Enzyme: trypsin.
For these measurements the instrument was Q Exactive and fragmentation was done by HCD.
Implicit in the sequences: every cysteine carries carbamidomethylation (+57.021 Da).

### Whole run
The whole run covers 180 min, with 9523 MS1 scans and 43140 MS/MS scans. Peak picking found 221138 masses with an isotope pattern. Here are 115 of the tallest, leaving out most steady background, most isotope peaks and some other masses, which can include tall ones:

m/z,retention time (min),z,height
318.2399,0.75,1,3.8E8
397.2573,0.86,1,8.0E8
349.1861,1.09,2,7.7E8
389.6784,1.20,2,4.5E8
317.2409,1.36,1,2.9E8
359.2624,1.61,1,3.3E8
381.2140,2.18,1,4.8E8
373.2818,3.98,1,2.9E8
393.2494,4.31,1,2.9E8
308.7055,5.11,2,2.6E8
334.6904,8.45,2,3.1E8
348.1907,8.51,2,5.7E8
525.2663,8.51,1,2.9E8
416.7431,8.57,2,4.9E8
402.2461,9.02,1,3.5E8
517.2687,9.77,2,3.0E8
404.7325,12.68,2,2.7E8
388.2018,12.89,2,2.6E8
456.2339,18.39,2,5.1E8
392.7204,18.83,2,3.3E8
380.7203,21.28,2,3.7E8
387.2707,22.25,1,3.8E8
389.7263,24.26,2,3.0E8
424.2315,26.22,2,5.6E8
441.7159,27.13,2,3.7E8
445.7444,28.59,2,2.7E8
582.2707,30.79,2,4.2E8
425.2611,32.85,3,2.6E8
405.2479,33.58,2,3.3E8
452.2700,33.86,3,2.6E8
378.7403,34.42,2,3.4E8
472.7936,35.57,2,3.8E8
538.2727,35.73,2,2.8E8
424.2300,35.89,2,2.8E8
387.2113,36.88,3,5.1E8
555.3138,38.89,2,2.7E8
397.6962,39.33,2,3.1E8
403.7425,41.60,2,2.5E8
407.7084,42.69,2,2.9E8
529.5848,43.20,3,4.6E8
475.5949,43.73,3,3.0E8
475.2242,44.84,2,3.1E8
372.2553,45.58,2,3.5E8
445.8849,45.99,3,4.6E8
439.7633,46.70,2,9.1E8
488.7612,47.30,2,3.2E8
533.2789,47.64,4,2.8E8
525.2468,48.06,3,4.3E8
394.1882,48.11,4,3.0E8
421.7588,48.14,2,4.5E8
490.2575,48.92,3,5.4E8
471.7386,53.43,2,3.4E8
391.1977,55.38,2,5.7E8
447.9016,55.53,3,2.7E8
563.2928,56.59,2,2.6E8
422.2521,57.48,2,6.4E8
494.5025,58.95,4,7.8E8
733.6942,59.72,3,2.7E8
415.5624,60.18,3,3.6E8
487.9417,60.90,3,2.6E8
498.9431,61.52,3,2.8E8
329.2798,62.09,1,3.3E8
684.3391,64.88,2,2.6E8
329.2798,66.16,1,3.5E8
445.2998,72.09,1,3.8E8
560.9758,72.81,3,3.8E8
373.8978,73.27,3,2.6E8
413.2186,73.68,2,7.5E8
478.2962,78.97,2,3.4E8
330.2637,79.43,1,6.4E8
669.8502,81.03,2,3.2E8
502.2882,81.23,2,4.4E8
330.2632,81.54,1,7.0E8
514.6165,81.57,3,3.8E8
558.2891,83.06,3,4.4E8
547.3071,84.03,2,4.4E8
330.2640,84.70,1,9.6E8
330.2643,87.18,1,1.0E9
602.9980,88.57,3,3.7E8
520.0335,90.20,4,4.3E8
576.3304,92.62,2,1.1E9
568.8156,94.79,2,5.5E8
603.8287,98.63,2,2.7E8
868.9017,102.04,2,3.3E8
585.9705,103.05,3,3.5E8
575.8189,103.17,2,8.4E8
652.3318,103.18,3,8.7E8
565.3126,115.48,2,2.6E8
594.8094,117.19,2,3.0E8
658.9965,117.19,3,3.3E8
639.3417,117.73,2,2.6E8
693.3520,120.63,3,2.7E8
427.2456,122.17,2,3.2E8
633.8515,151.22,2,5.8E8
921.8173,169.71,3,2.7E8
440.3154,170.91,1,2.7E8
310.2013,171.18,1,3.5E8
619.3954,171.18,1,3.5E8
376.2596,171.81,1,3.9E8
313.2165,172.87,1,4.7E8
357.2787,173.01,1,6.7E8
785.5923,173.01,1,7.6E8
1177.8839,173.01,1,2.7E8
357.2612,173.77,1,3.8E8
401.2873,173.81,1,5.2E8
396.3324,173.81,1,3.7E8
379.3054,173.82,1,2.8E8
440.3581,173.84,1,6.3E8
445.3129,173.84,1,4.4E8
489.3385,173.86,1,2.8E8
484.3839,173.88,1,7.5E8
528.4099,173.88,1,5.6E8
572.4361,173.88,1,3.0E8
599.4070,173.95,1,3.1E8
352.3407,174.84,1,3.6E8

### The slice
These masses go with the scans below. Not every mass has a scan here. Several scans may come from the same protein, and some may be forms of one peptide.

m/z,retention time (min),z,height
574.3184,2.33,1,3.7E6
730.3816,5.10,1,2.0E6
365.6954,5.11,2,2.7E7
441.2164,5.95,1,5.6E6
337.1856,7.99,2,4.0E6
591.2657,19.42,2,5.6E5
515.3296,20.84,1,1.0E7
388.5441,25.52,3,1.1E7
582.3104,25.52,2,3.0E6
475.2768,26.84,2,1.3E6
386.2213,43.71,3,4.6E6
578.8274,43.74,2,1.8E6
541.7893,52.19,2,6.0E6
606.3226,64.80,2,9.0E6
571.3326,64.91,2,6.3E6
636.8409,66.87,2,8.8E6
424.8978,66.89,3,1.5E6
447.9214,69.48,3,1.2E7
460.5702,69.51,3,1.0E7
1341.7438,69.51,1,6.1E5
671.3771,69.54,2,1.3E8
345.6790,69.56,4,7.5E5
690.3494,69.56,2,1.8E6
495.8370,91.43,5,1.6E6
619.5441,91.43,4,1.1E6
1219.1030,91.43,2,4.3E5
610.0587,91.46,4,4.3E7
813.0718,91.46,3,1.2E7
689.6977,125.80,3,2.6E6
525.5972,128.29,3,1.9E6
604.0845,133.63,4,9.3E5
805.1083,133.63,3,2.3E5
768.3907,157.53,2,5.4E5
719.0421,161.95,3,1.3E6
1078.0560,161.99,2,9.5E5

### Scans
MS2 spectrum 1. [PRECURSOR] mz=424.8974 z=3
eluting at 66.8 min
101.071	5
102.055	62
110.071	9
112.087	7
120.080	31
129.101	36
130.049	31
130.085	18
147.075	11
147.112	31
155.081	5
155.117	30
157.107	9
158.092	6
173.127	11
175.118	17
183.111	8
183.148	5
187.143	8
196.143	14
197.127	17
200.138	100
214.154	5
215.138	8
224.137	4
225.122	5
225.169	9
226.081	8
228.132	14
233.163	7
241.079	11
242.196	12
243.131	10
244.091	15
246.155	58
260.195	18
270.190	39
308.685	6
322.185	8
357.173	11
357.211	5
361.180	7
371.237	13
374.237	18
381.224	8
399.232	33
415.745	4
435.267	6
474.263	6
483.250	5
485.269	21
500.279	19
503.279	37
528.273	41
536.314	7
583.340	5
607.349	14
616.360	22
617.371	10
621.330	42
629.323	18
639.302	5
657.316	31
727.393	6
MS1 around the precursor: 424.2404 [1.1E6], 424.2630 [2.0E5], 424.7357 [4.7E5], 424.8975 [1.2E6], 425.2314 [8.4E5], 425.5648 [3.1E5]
Assignment: RLEEELENLK - 0.99
Fragment annotation:
102.055	E immonium
528.273	b4
270.190	b2
503.279	y4
129.101	y1-H2O
399.232	b3
657.316	b5
147.112	y1
616.360	y5
485.269	y4-H2O
500.279	a4
130.085	y1-NH3
374.237	y3
260.195	y2
629.323	a5
371.237	a3
242.196	a2
357.173	internal LEN
381.224	b3-H2O
112.087	R-NH3 immonium
727.393	y6-H2O
308.685	y5++
639.302	b5-H2O
357.211	y3-NH3

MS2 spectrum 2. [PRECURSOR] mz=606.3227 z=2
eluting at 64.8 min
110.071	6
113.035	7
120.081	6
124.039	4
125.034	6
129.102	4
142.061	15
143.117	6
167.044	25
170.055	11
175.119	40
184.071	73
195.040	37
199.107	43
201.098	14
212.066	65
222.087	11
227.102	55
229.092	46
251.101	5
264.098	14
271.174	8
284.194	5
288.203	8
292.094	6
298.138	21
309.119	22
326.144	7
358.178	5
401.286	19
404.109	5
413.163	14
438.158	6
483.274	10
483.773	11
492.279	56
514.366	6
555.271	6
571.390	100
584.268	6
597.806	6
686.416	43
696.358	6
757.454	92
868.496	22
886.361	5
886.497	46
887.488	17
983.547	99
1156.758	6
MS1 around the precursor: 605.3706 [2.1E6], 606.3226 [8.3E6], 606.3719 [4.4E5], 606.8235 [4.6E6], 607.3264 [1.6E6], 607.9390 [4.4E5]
Assignment: NNPEADGIILR - 0.99
Fragment annotation:
571.390	y5
983.547	y9
757.454	y7
212.066	b2-NH3
492.279	y9++
227.102	internal PE
229.092	b2
886.497	y8
199.107	internal PE-CO
686.416	y6
175.119	y1
309.119	b3-NH3
298.138	internal PEA
401.286	y3
413.163	internal PEAD
201.098	a2
483.773	y9-H2O++ isotope
483.274	y9-H2O++
288.203	y2
271.174	y2-NH3
326.144	b3
438.158	b4-NH3
597.806	precursor-NH3++
514.366	y4
284.194	internal GII

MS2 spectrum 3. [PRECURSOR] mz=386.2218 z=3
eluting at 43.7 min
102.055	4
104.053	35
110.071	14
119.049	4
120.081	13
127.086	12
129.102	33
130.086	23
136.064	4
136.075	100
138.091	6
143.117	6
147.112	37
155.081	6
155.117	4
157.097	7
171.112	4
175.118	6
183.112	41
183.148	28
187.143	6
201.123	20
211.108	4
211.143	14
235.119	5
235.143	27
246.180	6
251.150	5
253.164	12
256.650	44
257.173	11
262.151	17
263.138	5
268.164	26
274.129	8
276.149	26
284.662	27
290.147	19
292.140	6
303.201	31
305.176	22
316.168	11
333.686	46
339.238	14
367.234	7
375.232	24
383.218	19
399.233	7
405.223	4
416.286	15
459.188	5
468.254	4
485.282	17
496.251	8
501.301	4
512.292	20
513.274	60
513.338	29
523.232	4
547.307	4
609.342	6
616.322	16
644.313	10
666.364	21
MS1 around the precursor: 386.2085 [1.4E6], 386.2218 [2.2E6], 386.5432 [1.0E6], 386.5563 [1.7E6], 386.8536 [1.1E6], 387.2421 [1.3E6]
Assignment: LRENMPIGVK - 0.99
Fragment annotation:
513.274	b4
147.112	y1
104.053	M immonium
129.102	y1-H2O
303.201	y3
513.338	y5
268.164	internal PIG
130.086	y1-NH3
485.282	a4
616.322	a5
416.286	y4
253.164	b2-NH3
127.086	b2-NH3++
257.173	y5++
644.313	b5
496.251	b4-NH3
367.234	internal PIGV
399.233	b3
246.180	y2
102.055	E immonium

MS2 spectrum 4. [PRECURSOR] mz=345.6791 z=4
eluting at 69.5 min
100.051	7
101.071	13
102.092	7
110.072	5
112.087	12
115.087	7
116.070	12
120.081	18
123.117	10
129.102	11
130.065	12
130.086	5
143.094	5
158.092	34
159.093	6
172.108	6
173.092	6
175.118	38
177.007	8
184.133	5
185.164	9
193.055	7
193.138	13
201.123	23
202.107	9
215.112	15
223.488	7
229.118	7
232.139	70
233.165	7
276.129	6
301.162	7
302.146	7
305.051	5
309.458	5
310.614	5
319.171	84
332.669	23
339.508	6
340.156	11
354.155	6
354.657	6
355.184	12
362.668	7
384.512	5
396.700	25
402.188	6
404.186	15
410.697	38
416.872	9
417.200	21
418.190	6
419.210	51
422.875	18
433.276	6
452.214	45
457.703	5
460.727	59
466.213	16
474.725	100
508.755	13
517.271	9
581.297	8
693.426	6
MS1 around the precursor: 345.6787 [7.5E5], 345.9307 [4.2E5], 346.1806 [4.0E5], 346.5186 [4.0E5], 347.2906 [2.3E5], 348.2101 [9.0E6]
Assignment: LVQLAEQQLSGR with a calcium ion in place of two protons (+37.947 Da) (unlocalised) - 0.40
Fragment annotation:
319.171	y3
232.139	y2
175.118	y1
158.092	y1-NH3
215.112	y2-NH3
101.071	Q immonium
112.087	R-NH3 immonium
185.164	a2
302.146	y3-NH3
301.162	y3-H2O
159.093	y1-NH3 isotope

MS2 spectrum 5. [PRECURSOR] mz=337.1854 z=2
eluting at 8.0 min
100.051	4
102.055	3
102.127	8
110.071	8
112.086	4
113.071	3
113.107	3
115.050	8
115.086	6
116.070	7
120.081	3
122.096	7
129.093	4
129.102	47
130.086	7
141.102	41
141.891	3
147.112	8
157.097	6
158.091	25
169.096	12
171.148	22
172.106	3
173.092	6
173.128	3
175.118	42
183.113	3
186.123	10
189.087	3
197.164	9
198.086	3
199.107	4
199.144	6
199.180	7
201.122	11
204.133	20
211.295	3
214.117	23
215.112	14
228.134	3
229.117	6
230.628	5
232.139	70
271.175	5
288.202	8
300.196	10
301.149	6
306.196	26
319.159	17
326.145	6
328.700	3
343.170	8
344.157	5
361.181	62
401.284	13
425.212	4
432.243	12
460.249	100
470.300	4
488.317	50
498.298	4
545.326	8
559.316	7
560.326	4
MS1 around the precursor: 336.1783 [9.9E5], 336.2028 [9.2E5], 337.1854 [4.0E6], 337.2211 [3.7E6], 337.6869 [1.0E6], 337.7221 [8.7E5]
Assignment: GGVVEGR - 0.95
Fragment annotation:
460.249	y4
232.139	y2
361.181	y3
129.102	internal GV-CO
175.118	y1
158.091	y1-NH3
214.117	b3
171.148	internal VV-CO
215.112	y2-NH3
201.122	internal VE-CO
186.123	a3
115.050	b2
343.170	y3-H2O
559.316	y5
199.144	internal VV
229.117	internal VE
157.097	internal GV
230.628	y4++
344.157	y3-NH3
112.086	R-NH3 immonium
102.055	E immonium

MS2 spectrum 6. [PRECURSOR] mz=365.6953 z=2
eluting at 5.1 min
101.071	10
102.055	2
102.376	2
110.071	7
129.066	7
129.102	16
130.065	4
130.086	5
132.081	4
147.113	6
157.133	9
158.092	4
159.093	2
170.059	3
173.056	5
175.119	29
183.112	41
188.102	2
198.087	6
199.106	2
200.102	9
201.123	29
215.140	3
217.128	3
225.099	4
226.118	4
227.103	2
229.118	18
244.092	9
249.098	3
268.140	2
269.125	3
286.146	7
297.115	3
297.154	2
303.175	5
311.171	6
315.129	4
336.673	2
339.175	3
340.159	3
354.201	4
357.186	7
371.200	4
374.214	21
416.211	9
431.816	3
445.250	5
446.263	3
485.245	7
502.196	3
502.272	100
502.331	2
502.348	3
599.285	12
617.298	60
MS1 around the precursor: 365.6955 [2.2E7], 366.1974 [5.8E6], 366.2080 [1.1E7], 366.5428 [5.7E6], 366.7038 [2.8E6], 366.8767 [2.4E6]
Assignment: LDGAAQR - 0.99
Fragment annotation:
502.272	y5
617.298	y6
175.119	y1
201.123	a2
374.214	y3
229.118	b2
599.285	y6-H2O
101.071	Q immonium
244.092	internal DGA
200.102	internal AQ
485.245	y5-NH3
129.066	internal GA
445.250	y4
173.056	internal DG
303.175	y2
158.092	y1-NH3
315.129	internal DGAA

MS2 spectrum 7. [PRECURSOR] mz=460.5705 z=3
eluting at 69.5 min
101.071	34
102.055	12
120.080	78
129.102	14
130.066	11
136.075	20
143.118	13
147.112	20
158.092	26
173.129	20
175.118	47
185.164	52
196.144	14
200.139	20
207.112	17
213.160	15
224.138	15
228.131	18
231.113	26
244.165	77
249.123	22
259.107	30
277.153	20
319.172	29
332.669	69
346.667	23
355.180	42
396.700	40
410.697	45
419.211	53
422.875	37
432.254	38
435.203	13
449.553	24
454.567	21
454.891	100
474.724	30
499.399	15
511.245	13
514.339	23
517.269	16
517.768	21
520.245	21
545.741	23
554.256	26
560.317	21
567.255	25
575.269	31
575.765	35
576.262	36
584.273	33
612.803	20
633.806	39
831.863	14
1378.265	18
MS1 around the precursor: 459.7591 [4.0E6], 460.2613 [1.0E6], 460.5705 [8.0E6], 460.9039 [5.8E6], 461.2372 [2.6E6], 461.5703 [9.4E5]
Assignment: LVQLAEQQLSGR + a calcium ion in place of two protons (+37.947 Da) (site open) - 0.90
Fragment annotation:
454.891	precursor-NH3+++
185.164	a2
175.118	y1
633.806	y11++
432.254	y4
422.875	y11+++
576.262	y10-NH3++ isotope
575.765	y10-NH3++
101.071	Q immonium
584.273	y10++
575.269	y10-H2O++
319.172	y3
158.092	y1-NH3
520.245	y9++
560.317	y5
454.567	precursor-H2O+++
213.160	b2
511.245	y9-H2O++

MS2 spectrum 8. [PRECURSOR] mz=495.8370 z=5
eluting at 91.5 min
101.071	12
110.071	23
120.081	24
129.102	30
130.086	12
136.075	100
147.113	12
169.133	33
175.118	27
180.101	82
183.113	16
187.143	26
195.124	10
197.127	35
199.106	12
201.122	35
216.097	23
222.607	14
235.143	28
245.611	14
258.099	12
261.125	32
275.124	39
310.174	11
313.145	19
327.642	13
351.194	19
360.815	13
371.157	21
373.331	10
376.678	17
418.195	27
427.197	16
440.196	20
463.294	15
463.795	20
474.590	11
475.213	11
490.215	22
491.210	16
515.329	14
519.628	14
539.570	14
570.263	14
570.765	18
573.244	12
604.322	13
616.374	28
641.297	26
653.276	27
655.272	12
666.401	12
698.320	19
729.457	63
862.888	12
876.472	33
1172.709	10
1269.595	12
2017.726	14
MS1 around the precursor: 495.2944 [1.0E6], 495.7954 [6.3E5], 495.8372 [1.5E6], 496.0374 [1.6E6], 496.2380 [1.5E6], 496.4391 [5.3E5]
Assignment: HHNTYVTNLNAALESAPELQSK with a calcium ion in place of two protons (+37.947 Da); the site is not settled - 0.90
Fragment annotation:
136.075	Y immonium
275.124	b2
129.102	y1-H2O
418.195	b7-H2O++
653.276	b5
641.297	y12++
110.071	H immonium
490.215	b4
371.157	b3-H2O
698.320	y13++
351.194	y6++
570.765	y10++ isotope
376.678	b6++
427.197	b7++
245.611	b4++
570.263	y10++
539.570	b14+++
604.322	y5
130.086	y1-NH3
147.113	y1
101.071	Q immonium
475.213	b8-H2O++

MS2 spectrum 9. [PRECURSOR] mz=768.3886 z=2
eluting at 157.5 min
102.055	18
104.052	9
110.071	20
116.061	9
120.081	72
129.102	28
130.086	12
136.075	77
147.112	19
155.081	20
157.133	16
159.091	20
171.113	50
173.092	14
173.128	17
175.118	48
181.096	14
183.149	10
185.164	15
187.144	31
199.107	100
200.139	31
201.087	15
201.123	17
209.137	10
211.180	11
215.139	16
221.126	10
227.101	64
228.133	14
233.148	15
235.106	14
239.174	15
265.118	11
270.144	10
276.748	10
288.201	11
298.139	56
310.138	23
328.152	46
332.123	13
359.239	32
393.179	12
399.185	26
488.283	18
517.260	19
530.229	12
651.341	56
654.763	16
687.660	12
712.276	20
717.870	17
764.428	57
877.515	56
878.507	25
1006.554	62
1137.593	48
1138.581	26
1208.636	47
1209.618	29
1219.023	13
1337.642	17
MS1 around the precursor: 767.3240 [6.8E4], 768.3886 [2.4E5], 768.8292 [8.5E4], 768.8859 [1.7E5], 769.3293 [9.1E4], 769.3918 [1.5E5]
Assignment: TPEAMELLYEALR - 0.99
Fragment annotation:
199.107	b2
136.075	Y immonium
227.101	internal PE
1006.554	y8
764.428	y6
877.515	y7
298.139	internal PEA
651.341	y5
171.113	a2
1137.593	y9
175.118	y1
1208.636	y10
328.152	b3
359.239	y3
399.185	b4
310.138	b3-H2O
102.055	E immonium
488.283	y4
717.870	y12++
201.087	internal EA
181.096	b2-H2O
173.092	internal EA-CO
530.229	b5
288.201	y2
104.052	M immonium

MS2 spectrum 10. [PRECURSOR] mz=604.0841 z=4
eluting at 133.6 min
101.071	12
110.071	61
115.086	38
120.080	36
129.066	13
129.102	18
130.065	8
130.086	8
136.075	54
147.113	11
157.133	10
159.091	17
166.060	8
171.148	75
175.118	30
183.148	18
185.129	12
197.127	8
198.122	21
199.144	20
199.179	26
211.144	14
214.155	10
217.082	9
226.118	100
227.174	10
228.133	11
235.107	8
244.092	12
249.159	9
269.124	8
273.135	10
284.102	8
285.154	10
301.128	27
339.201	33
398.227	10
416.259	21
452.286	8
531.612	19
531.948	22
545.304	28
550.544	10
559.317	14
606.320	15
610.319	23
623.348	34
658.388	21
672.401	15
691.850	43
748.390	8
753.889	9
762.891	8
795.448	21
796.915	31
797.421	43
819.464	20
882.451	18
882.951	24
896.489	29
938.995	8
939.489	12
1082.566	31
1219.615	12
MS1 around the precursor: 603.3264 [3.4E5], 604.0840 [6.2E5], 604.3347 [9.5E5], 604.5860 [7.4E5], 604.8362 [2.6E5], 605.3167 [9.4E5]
Assignment: VVPQLLGNPLYHWTHLELQR - 0.99
Fragment annotation:
226.118	internal PQ
171.148	a2
110.071	H immonium
136.075	Y immonium
691.850	y10++
797.421	y12++ isotope
623.348	internal PQLLGN
339.201	internal PQL
1082.566	y8
796.915	y12++
175.118	y1
896.489	y7
545.304	y4
301.128	internal YH
199.179	internal LL-CO
882.951	y14++ isotope
610.319	y9++
531.948	y12+++ isotope
198.122	internal PQ-CO
416.259	y3
658.388	y5
795.448	y6
199.144	b2
531.612	y12+++
183.148	internal PL-CO
882.451	y14++
159.091	W immonium
211.144	internal PL
1219.615	y9
939.489	y15++ isotope
101.071	Q immonium
227.174	internal LL
273.135	internal YH-CO
285.154	internal LGN
398.227	y6++
197.127	internal VP
452.286	internal PQLL
938.995	y15++
748.390	y11++
269.124	internal GNP

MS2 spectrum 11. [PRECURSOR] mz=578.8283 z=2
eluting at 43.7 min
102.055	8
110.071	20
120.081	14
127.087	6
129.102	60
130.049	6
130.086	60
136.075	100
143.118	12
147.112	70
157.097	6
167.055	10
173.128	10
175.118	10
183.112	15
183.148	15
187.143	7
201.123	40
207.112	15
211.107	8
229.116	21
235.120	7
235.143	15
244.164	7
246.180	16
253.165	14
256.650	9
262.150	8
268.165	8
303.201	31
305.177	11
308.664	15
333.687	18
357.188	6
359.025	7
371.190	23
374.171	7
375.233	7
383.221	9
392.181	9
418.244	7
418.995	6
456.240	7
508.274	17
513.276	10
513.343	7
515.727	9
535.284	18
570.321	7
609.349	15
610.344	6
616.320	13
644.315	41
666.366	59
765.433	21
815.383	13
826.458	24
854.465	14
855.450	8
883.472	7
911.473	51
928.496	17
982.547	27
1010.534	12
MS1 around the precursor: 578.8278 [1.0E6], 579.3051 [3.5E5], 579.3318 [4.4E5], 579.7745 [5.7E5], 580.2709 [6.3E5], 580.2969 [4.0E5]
The same neutral mass as scan 3, in a different charge state and at about the same time. The peaks in common include that scan's b4, b5, y1, y2 and y3.
Assignment: LRENMPIGVK - 0.99
Fragment annotation:
147.112	y1
130.086	y1-NH3
129.102	y1-H2O
911.473	b8
644.315	b5
303.201	y3
982.547	a9
371.190	b6++
246.180	y2
253.165	b2-NH3
616.320	a5
1010.534	b9
513.276	b4
268.165	internal PIG
102.055	E immonium
883.472	a8
456.240	b8++

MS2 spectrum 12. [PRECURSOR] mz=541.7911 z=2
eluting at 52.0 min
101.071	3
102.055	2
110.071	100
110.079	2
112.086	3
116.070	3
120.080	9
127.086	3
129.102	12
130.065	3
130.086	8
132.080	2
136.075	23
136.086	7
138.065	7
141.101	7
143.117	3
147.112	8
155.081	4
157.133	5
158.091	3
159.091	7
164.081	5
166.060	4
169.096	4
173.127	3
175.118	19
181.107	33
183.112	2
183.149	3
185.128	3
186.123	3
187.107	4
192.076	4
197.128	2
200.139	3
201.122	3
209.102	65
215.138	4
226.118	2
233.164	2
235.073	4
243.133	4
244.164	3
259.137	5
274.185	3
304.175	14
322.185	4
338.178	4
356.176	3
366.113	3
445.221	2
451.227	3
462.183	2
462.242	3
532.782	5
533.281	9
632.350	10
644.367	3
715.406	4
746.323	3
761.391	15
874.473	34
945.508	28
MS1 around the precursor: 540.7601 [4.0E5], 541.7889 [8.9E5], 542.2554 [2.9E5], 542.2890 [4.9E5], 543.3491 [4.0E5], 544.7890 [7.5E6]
Assignment: HAIEVAWTR - 0.99
Fragment annotation:
110.071	H immonium
209.102	b2
874.473	y7
181.107	a2
945.508	y8
175.118	y1
761.391	y6
304.175	b3-H2O
632.350	y5
533.281	y4
159.091	W immonium
157.133	internal AI-CO
532.782	precursor-H2O++
259.137	y2-NH3
322.185	b3
215.138	internal IE-CO
243.133	internal IE
185.128	internal AI
451.227	b4
158.091	y1-NH3
462.242	y3
112.086	R-NH3 immonium
445.221	y3-NH3
226.118	b4++
102.055	E immonium

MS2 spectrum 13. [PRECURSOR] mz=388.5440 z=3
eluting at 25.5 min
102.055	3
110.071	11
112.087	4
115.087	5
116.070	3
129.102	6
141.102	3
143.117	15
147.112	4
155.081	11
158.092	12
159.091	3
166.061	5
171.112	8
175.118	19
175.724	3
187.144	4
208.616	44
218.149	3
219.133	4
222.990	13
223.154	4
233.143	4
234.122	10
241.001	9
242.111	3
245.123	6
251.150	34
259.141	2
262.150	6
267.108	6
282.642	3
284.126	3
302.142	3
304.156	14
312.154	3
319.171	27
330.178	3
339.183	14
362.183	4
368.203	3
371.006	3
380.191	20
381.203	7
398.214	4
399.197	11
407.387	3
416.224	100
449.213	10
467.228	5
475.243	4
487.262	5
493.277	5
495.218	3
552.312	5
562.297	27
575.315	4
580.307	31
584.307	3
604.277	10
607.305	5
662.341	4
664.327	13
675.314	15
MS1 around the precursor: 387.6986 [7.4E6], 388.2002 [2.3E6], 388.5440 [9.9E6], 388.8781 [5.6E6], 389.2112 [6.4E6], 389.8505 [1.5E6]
Assignment: LHELSPAPGSR - 0.99
Fragment annotation:
416.224	y4
208.616	y4++
251.150	b2
580.307	b5
562.297	b5-H2O
319.171	y3
380.191	b3
175.118	y1
339.183	b6++
158.092	y1-NH3
155.081	internal PG
399.197	y4-NH3
110.071	H immonium
267.108	internal HE
245.123	y2-NH3
262.150	y2
493.277	b4
552.312	a5
487.262	y5
223.154	a2
398.214	y4-H2O
112.087	R-NH3 immonium
362.183	b3-H2O
584.307	y6
302.142	y3-NH3
242.111	internal PGS
330.178	b6-H2O++
102.055	E immonium

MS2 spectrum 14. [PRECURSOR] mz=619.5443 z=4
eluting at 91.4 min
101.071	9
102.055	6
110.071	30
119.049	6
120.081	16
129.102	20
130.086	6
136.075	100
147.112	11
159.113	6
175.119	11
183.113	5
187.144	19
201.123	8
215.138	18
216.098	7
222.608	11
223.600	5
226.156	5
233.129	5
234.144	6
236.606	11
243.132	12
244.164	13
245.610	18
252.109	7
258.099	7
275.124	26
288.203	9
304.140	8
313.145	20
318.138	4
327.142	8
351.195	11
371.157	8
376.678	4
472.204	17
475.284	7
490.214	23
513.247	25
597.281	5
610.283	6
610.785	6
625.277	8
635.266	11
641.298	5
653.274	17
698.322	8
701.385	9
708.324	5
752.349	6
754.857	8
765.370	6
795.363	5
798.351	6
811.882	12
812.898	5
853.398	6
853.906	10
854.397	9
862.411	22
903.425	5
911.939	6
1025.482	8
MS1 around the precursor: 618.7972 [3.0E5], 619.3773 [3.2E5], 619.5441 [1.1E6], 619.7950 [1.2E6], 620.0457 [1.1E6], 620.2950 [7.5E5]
The same neutral mass as scan 8, at another charge and at about the same time. Shared peaks include scan 8's b4, b4++, b5, b6++, y1, y6++, y12++ and y13++.
Assignment: HHNTYVTNLNAALESAPELQSK plus a calcium ion in place of two protons (+37.947 Da), site not determined - 0.90
Fragment annotation:
136.075	Y immonium
110.071	H immonium
275.124	b2
490.214	b4
862.411	y16++
129.102	y1-H2O
215.138	internal EL-CO
245.610	b4++
653.274	b5
472.204	b4-H2O
811.882	y15++
243.132	internal EL
147.112	y1
635.266	b5-H2O
351.195	y6++
236.606	b4-H2O++
853.906	y16-NH3++
701.385	y6
101.071	Q immonium
201.123	internal VT
371.157	b3-H2O
327.142	b5++
754.857	y14++
625.277	a5
698.322	y13++
216.098	internal NT
475.284	y4
252.109	internal HN
130.086	y1-NH3
752.349	b6
234.144	y2
911.939	y17++
102.055	E immonium
853.398	b7
183.113	internal VT-H2O
641.298	y12++
597.281	y11-NH3++
903.425	y17-NH3++
318.138	b5-H2O++
376.678	b6++

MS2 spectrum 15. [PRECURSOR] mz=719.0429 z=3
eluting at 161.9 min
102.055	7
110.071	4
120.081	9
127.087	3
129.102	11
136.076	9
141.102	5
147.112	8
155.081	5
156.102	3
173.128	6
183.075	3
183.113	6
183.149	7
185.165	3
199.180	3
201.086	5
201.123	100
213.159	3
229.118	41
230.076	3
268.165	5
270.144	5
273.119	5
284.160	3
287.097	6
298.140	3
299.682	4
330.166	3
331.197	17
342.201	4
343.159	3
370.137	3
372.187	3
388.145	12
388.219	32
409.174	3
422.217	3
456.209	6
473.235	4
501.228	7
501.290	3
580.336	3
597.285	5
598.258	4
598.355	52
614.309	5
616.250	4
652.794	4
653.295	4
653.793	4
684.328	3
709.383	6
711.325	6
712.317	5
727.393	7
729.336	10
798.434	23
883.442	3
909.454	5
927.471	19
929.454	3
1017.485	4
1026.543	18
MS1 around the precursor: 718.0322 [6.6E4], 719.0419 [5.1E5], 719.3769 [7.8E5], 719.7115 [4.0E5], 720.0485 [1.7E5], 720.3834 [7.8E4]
Assignment: DITGNDIISSIVEAEPLGPSK - 0.99
Fragment annotation:
201.123	a2
598.355	y6
229.118	b2
388.219	y4
798.434	y8
927.471	y9
1026.543	y10
331.197	y3
388.145	internal TGND
129.102	y1-H2O
729.336	b7
147.112	y1
501.228	b5
102.055	E immonium
727.393	y7
287.097	internal GND
711.325	b7-H2O
709.383	y7-H2O
712.317	b7-NH3
268.165	internal PLG
201.086	internal EA
273.119	internal TGN
155.081	internal GP
909.454	y9-H2O
299.682	y6++
616.250	b6
342.201	internal DII
473.235	a5
929.454	b9
330.166	b3
127.087	internal GP-CO
183.075	internal EA-H2O
343.159	internal NDI
298.140	internal AEP
230.076	internal ND
185.165	internal IV-CO
213.159	internal IV

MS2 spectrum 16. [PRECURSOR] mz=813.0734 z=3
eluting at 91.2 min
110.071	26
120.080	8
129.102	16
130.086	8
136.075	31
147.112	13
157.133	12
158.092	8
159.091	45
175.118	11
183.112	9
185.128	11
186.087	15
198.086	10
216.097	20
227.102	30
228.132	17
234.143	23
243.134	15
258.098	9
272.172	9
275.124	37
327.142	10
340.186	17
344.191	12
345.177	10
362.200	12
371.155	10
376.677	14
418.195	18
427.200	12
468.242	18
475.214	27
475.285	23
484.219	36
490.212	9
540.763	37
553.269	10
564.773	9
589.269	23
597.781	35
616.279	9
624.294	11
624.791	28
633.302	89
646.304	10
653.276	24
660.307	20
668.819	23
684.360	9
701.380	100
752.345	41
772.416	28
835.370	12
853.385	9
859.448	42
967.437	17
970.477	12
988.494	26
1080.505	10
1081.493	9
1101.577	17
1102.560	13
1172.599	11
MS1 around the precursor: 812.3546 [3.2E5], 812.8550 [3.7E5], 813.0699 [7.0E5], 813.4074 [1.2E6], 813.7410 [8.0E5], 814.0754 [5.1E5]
Against scan 14, this peptide measures about 37.95 Da lighter. Recurring here: that scan's b5++, b6, b6++, b7, y1, y2, y4 and y6.
Assignment: HHNTYVTNLNAALESAPELQSK - 0.99
Fragment annotation:
701.380	y6
633.302	b11++
859.448	y8
752.345	b6
275.124	b2
540.763	b9++
484.219	b8++
597.781	b10++
136.075	Y immonium
227.102	internal PE
624.791	b11-NH3++
772.416	y7
475.214	b8-H2O++
110.071	H immonium
988.494	y9
653.276	b5
475.285	y4
589.269	b10-NH3++
234.143	y2
668.819	b12++
216.097	internal NT
660.307	b12-NH3++
468.242	internal PELQ
418.195	b7-H2O++
340.186	internal PEL
1101.577	y10
967.437	b8
228.132	internal NL
129.102	y1-H2O
243.134	internal LE
186.087	internal NA
376.677	b6++
147.112	y1
344.191	y3-H2O
835.370	b7-H2O
157.133	internal AL-CO
362.200	y3
427.200	b7++
970.477	y9-H2O
624.294	b11-H2O++
185.128	internal AL
1172.599	y11
1080.505	b9
198.086	internal NT-H2O
371.155	b3-H2O
345.177	y3-NH3
327.142	b5++
853.385	b7
490.212	b4
684.360	y6-NH3
158.092	internal NA-CO
130.086	y1-NH3

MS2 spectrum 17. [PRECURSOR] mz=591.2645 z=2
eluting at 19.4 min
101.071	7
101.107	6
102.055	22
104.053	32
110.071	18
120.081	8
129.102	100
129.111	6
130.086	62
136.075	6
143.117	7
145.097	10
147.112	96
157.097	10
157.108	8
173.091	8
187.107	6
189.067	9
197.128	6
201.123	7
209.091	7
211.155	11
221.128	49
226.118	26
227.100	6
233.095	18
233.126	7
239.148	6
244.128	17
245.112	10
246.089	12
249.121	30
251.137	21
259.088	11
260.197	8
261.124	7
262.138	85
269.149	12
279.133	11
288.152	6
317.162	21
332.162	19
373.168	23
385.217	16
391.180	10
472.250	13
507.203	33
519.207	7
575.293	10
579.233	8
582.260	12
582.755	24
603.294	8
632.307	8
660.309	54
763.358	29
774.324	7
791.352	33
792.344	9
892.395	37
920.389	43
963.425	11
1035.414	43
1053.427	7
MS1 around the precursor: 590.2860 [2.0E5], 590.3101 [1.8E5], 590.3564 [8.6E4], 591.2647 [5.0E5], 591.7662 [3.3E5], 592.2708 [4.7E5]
Assignment: RVESMGMEDK - 0.99
Fragment annotation:
129.102	y1-H2O
147.112	y1
262.138	y2
130.086	y1-NH3
660.309	b6
920.389	b8
1035.414	b9
892.395	a8
791.352	b7
104.053	M immonium
763.358	a7
582.755	precursor-NH3++
373.168	y3-H2O
102.055	E immonium
244.128	y2-H2O
385.217	b3
472.250	b4
582.260	precursor-H2O++
245.112	y2-NH3
391.180	y3
575.293	a5
189.067	internal MG
603.294	b5
579.233	y5
774.324	b7-NH3
129.111	a1
101.107	K immonium
239.148	b2-NH3

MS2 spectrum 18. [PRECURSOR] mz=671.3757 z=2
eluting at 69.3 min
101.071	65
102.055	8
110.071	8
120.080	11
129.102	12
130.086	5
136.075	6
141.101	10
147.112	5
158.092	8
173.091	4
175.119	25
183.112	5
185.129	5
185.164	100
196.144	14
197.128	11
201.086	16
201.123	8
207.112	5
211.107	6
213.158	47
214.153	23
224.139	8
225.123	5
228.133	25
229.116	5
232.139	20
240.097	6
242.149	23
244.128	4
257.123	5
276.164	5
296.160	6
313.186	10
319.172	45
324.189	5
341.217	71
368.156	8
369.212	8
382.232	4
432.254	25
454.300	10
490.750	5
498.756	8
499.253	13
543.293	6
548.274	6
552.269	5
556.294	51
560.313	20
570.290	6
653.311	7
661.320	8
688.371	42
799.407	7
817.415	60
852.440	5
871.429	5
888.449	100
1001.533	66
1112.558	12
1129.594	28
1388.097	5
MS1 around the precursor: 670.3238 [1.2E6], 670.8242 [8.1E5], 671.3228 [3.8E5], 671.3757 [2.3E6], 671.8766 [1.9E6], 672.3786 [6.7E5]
Relative to scan 7, the neutral mass is about 37.95 Da lighter. Recurring here: that scan's b2, y1, y3, y4 and y5.
Assignment: LVQLAEQQLSGR - 0.99
Fragment annotation:
888.449	y8
185.164	a2
341.217	b3
1001.533	y9
101.071	Q immonium
817.415	y7
556.294	y10-H2O++
213.158	b2
319.172	y3
688.371	y6
1129.594	y10
228.133	internal VQ
175.119	y1
432.254	y4
242.149	internal QL
214.153	internal QL-CO
232.139	y2
560.313	y5
201.086	internal AE
1112.558	y10-NH3
454.300	b4
313.186	internal QLA
201.123	internal LS
158.092	y1-NH3
102.055	E immonium
799.407	y7-H2O
185.129	internal LA
257.123	internal QQ
871.429	y8-NH3
324.189	b3-NH3
183.112	internal LS-H2O
173.091	internal AE-CO

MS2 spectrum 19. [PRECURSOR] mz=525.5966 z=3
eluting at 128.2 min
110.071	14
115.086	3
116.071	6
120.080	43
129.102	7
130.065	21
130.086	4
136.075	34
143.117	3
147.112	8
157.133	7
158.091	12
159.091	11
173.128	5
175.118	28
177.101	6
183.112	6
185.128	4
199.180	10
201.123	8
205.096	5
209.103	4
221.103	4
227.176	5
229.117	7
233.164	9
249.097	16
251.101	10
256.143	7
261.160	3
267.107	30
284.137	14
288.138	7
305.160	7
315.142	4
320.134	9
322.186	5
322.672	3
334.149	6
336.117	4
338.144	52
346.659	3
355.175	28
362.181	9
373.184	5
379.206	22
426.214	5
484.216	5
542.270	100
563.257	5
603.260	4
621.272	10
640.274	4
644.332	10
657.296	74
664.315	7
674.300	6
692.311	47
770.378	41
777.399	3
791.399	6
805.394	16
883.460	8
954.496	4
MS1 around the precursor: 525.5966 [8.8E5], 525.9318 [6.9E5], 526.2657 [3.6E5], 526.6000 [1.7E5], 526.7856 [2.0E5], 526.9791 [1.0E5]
Assignment: EHAPWAILDYGFR - 0.99
Fragment annotation:
542.270	y4
657.296	y5
338.144	b3
692.311	b6
120.080	F immonium
770.378	y6
136.075	Y immonium
267.107	b2
355.175	internal APW
175.118	y1
379.206	y3
805.394	b7
249.097	b2-H2O
110.071	H immonium
284.137	internal PW
158.091	y1-NH3
159.091	W immonium
199.180	internal IL-CO
621.272	b5
320.134	b3-H2O
362.181	y3-NH3
201.123	internal LD-CO
883.460	y7
229.117	internal LD
157.133	internal AI-CO
664.315	a6
305.160	y2-NH3
256.143	internal PW-CO
177.101	internal GF-CO
674.300	b6-H2O
205.096	internal GF
322.186	y2
227.176	internal IL
426.214	internal APWA
603.260	b5-H2O
209.103	internal HA
954.496	y8
185.128	internal AI
640.274	y5-NH3
336.117	internal DYG
346.659	b6++
777.399	a7

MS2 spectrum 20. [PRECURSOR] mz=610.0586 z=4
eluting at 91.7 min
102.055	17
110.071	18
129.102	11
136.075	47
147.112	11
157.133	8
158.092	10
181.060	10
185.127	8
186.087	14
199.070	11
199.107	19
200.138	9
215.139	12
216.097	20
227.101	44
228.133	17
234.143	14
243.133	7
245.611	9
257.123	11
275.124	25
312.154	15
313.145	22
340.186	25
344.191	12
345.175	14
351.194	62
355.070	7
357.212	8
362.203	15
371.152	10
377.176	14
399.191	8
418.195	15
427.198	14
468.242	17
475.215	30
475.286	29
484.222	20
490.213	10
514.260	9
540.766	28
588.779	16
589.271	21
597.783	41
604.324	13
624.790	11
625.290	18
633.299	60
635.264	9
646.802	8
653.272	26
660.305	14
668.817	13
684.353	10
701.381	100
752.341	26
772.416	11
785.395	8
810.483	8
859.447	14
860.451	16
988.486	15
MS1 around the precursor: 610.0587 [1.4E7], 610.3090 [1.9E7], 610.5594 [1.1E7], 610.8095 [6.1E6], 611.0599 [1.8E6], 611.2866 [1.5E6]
Same neutral mass as scan 16, in a different charge state and at about the same time. Recurring here: that scan's y1, y2, y3, y4, y6, y7, y8 and y9.
Assignment: HHNTYVTNLNAALESAPELQSK - 0.99
Fragment annotation:
701.381	y6
351.194	y6++
633.299	b11++
136.075	Y immonium
227.101	internal PE
597.783	b10++
475.215	b8-H2O++
475.286	y4
540.766	b9++
653.272	b5
752.341	b6
340.186	internal PEL
275.124	b2
589.271	b10-NH3++
484.222	b8++
216.097	internal NT
199.107	internal PE-CO
110.071	H immonium
102.055	E immonium
468.242	internal PELQ
228.133	internal NL
588.779	b10-H2O++
362.203	y3
418.195	b7-H2O++
988.486	y9
345.175	y3-NH3
186.087	internal NA
660.305	b12-NH3++
427.198	b7++
859.447	y8
234.143	y2
668.817	b12++
604.324	y5
344.191	y3-H2O
215.139	internal LE-CO
147.112	y1
129.102	y1-H2O
772.416	y7
624.790	b11-NH3++
257.123	internal NAA
490.213	b4
371.152	b3-H2O
684.353	y6-NH3
158.092	internal NA-CO
200.138	internal NL-CO
245.611	b4++
635.264	b5-H2O
185.127	internal AL
157.133	internal AL-CO
243.133	internal LE

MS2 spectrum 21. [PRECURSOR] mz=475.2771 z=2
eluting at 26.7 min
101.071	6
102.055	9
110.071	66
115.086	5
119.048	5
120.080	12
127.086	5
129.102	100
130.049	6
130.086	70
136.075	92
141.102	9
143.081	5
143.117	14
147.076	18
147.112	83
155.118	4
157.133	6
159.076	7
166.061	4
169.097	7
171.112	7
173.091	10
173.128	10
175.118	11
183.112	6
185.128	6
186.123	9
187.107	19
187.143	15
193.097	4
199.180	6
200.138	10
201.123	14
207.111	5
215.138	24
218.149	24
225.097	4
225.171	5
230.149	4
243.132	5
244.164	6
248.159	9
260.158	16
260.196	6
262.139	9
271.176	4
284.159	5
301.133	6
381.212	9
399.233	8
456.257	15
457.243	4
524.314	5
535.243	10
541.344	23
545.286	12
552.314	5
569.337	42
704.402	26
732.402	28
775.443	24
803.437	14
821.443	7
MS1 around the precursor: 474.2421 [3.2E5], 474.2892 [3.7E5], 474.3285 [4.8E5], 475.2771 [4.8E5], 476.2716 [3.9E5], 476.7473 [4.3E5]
Assignment: RLEGIYAK - 0.80
Fragment annotation:
129.102	y1-H2O
136.075	Y immonium
147.112	y1
130.086	y1-NH3
569.337	b5
732.402	b6
704.402	a6
775.443	a7
218.149	y2
215.138	internal LE-CO
541.344	a5
456.257	b4
201.123	y2-NH3
803.437	b7
143.117	internal GI-CO
200.138	y2-H2O
102.055	E immonium
381.212	y3
399.233	b3
171.112	internal GI
552.314	b5-NH3
243.132	internal LE

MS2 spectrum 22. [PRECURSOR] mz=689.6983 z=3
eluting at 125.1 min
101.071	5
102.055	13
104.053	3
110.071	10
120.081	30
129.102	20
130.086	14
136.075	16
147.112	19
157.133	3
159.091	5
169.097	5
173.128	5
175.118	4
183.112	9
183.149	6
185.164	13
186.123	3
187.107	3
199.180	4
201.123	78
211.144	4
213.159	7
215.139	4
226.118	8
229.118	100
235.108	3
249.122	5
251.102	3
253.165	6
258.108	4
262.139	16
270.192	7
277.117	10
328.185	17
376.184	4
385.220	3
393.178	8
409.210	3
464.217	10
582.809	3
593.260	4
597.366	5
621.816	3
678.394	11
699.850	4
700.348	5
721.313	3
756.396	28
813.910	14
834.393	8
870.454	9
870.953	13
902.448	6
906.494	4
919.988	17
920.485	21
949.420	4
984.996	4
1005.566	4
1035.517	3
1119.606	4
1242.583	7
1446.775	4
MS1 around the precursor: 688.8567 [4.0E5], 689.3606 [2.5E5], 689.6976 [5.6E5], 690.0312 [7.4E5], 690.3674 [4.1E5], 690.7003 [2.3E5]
Assignment: VEVID(me)IKPPIDIQEAMDK - 0.50 or VEVIDIK(me)PPIDIQEAMDK - 0.30 or VEVIDIKPPID(me)IQEAMDK - 0.05
Positional isomers that this scan does not fully resolve.
Fragment annotation, taking the likeliest candidate:
229.118	b2
201.123	a2
920.485	y16++ isotope
129.102	y1-H2O
147.112	y1
328.185	b3
919.988	y16++
262.139	y2
813.910	y14++
130.086	y1-NH3
870.953	y15++ isotope
185.164	internal VI-CO
102.055	E immonium
464.217	y4
870.454	y15++
393.178	y3
834.393	y7
213.159	internal VI
183.149	internal PI-CO
101.071	Q immonium
949.420	y8
211.144	internal PI
258.108	internal QE
593.260	y5
721.313	y6
104.053	M immonium

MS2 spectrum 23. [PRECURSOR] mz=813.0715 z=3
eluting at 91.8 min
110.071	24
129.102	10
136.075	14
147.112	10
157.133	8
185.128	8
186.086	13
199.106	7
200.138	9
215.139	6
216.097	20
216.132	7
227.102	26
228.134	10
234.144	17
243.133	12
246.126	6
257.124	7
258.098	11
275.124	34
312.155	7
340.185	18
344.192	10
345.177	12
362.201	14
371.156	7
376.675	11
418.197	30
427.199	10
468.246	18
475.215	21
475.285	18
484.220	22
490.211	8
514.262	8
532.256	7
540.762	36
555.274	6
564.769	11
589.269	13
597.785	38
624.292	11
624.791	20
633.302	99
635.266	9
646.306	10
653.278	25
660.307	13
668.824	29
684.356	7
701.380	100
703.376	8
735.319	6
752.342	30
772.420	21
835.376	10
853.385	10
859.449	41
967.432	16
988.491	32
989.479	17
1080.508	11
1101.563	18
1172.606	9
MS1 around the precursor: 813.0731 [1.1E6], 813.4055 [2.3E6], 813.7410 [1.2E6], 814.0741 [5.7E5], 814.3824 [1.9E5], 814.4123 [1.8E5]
The same precursor as scan 16. The peaks in common include scan 16's y3, y4, y6, y7, y8, y9, y10 and y11.
Assignment: HHNTYVTNLNAALESAPELQSK - 0.99
Fragment annotation:
701.380	y6
633.302	b11++
859.449	y8
597.785	b10++
540.762	b9++
275.124	b2
988.491	y9
752.342	b6
418.197	b7-H2O++
668.824	b12++
227.102	internal PE
653.278	b5
110.071	H immonium
484.220	b8++
772.420	y7
475.215	b8-H2O++
216.097	internal NT
624.791	b11-NH3++
468.246	internal PELQ
340.185	internal PEL
475.285	y4
1101.563	y10
234.144	y2
967.432	b8
136.075	Y immonium
362.201	y3
186.086	internal NA
660.307	b12-NH3++
589.269	b10-NH3++
243.133	internal LE
345.177	y3-NH3
1080.508	b9
624.292	b11-H2O++
376.675	b6++
147.112	y1
344.192	y3-H2O
835.376	b7-H2O
228.134	internal NL
129.102	y1-H2O
427.199	b7++
853.385	b7
1172.606	y11
635.266	b5-H2O
200.138	internal NL-CO
490.211	b4
157.133	internal AL-CO
185.128	internal AL
684.356	y6-NH3
257.124	internal NAA
371.156	b3-H2O
532.256	b9-NH3++
216.132	y2-H2O
199.106	internal PE-CO
215.139	internal LE-CO
735.319	b6-NH3
555.274	internal PELQS

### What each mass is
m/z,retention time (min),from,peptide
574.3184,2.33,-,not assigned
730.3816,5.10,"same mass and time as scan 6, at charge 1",LDGAAQR
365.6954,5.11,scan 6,LDGAAQR
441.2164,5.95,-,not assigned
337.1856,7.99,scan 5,GGVVEGR
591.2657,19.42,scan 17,RVESMGMEDK
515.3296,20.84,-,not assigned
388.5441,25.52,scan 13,LHELSPAPGSR
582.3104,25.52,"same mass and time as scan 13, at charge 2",LHELSPAPGSR
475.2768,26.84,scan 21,RLEGIYAK (uncertain)
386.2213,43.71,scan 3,LRENMPIGVK
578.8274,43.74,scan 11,LRENMPIGVK
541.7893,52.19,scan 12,HAIEVAWTR
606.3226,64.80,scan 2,NNPEADGIILR
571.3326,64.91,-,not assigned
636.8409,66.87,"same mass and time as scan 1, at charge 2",RLEEELENLK
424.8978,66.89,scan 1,RLEEELENLK
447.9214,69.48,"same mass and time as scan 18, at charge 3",LVQLAEQQLSGR
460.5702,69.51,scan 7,LVQLAEQQLSGR with a calcium ion in place of two protons (+37.947 Da) (unlocalised)
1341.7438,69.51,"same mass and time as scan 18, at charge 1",LVQLAEQQLSGR
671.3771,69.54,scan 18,LVQLAEQQLSGR
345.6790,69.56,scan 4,LVQLAEQQLSGR + a calcium ion in place of two protons (+37.947 Da) (site open) (only a guess)
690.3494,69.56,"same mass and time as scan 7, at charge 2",LVQLAEQQLSGR with a calcium ion in place of two protons (+37.947 Da); the site is not settled
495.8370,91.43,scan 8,"HHNTYVTNLNAALESAPELQSK, carrying a calcium ion in place of two protons (+37.947 Da) at an undetermined site"
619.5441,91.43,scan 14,"HHNTYVTNLNAALESAPELQSK plus a calcium ion in place of two protons (+37.947 Da), site not determined"
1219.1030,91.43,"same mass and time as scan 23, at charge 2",HHNTYVTNLNAALESAPELQSK
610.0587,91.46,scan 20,HHNTYVTNLNAALESAPELQSK
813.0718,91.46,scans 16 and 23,HHNTYVTNLNAALESAPELQSK
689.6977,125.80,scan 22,VEVID(me)IKPPIDIQEAMDK (site uncertain)
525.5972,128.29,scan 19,EHAPWAILDYGFR
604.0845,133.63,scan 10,VVPQLLGNPLYHWTHLELQR
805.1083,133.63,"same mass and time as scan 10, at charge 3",VVPQLLGNPLYHWTHLELQR
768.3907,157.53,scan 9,TPEAMELLYEALR
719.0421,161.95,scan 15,DITGNDIISSIVEAEPLGPSK
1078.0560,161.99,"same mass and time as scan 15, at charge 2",DITGNDIISSIVEAEPLGPSK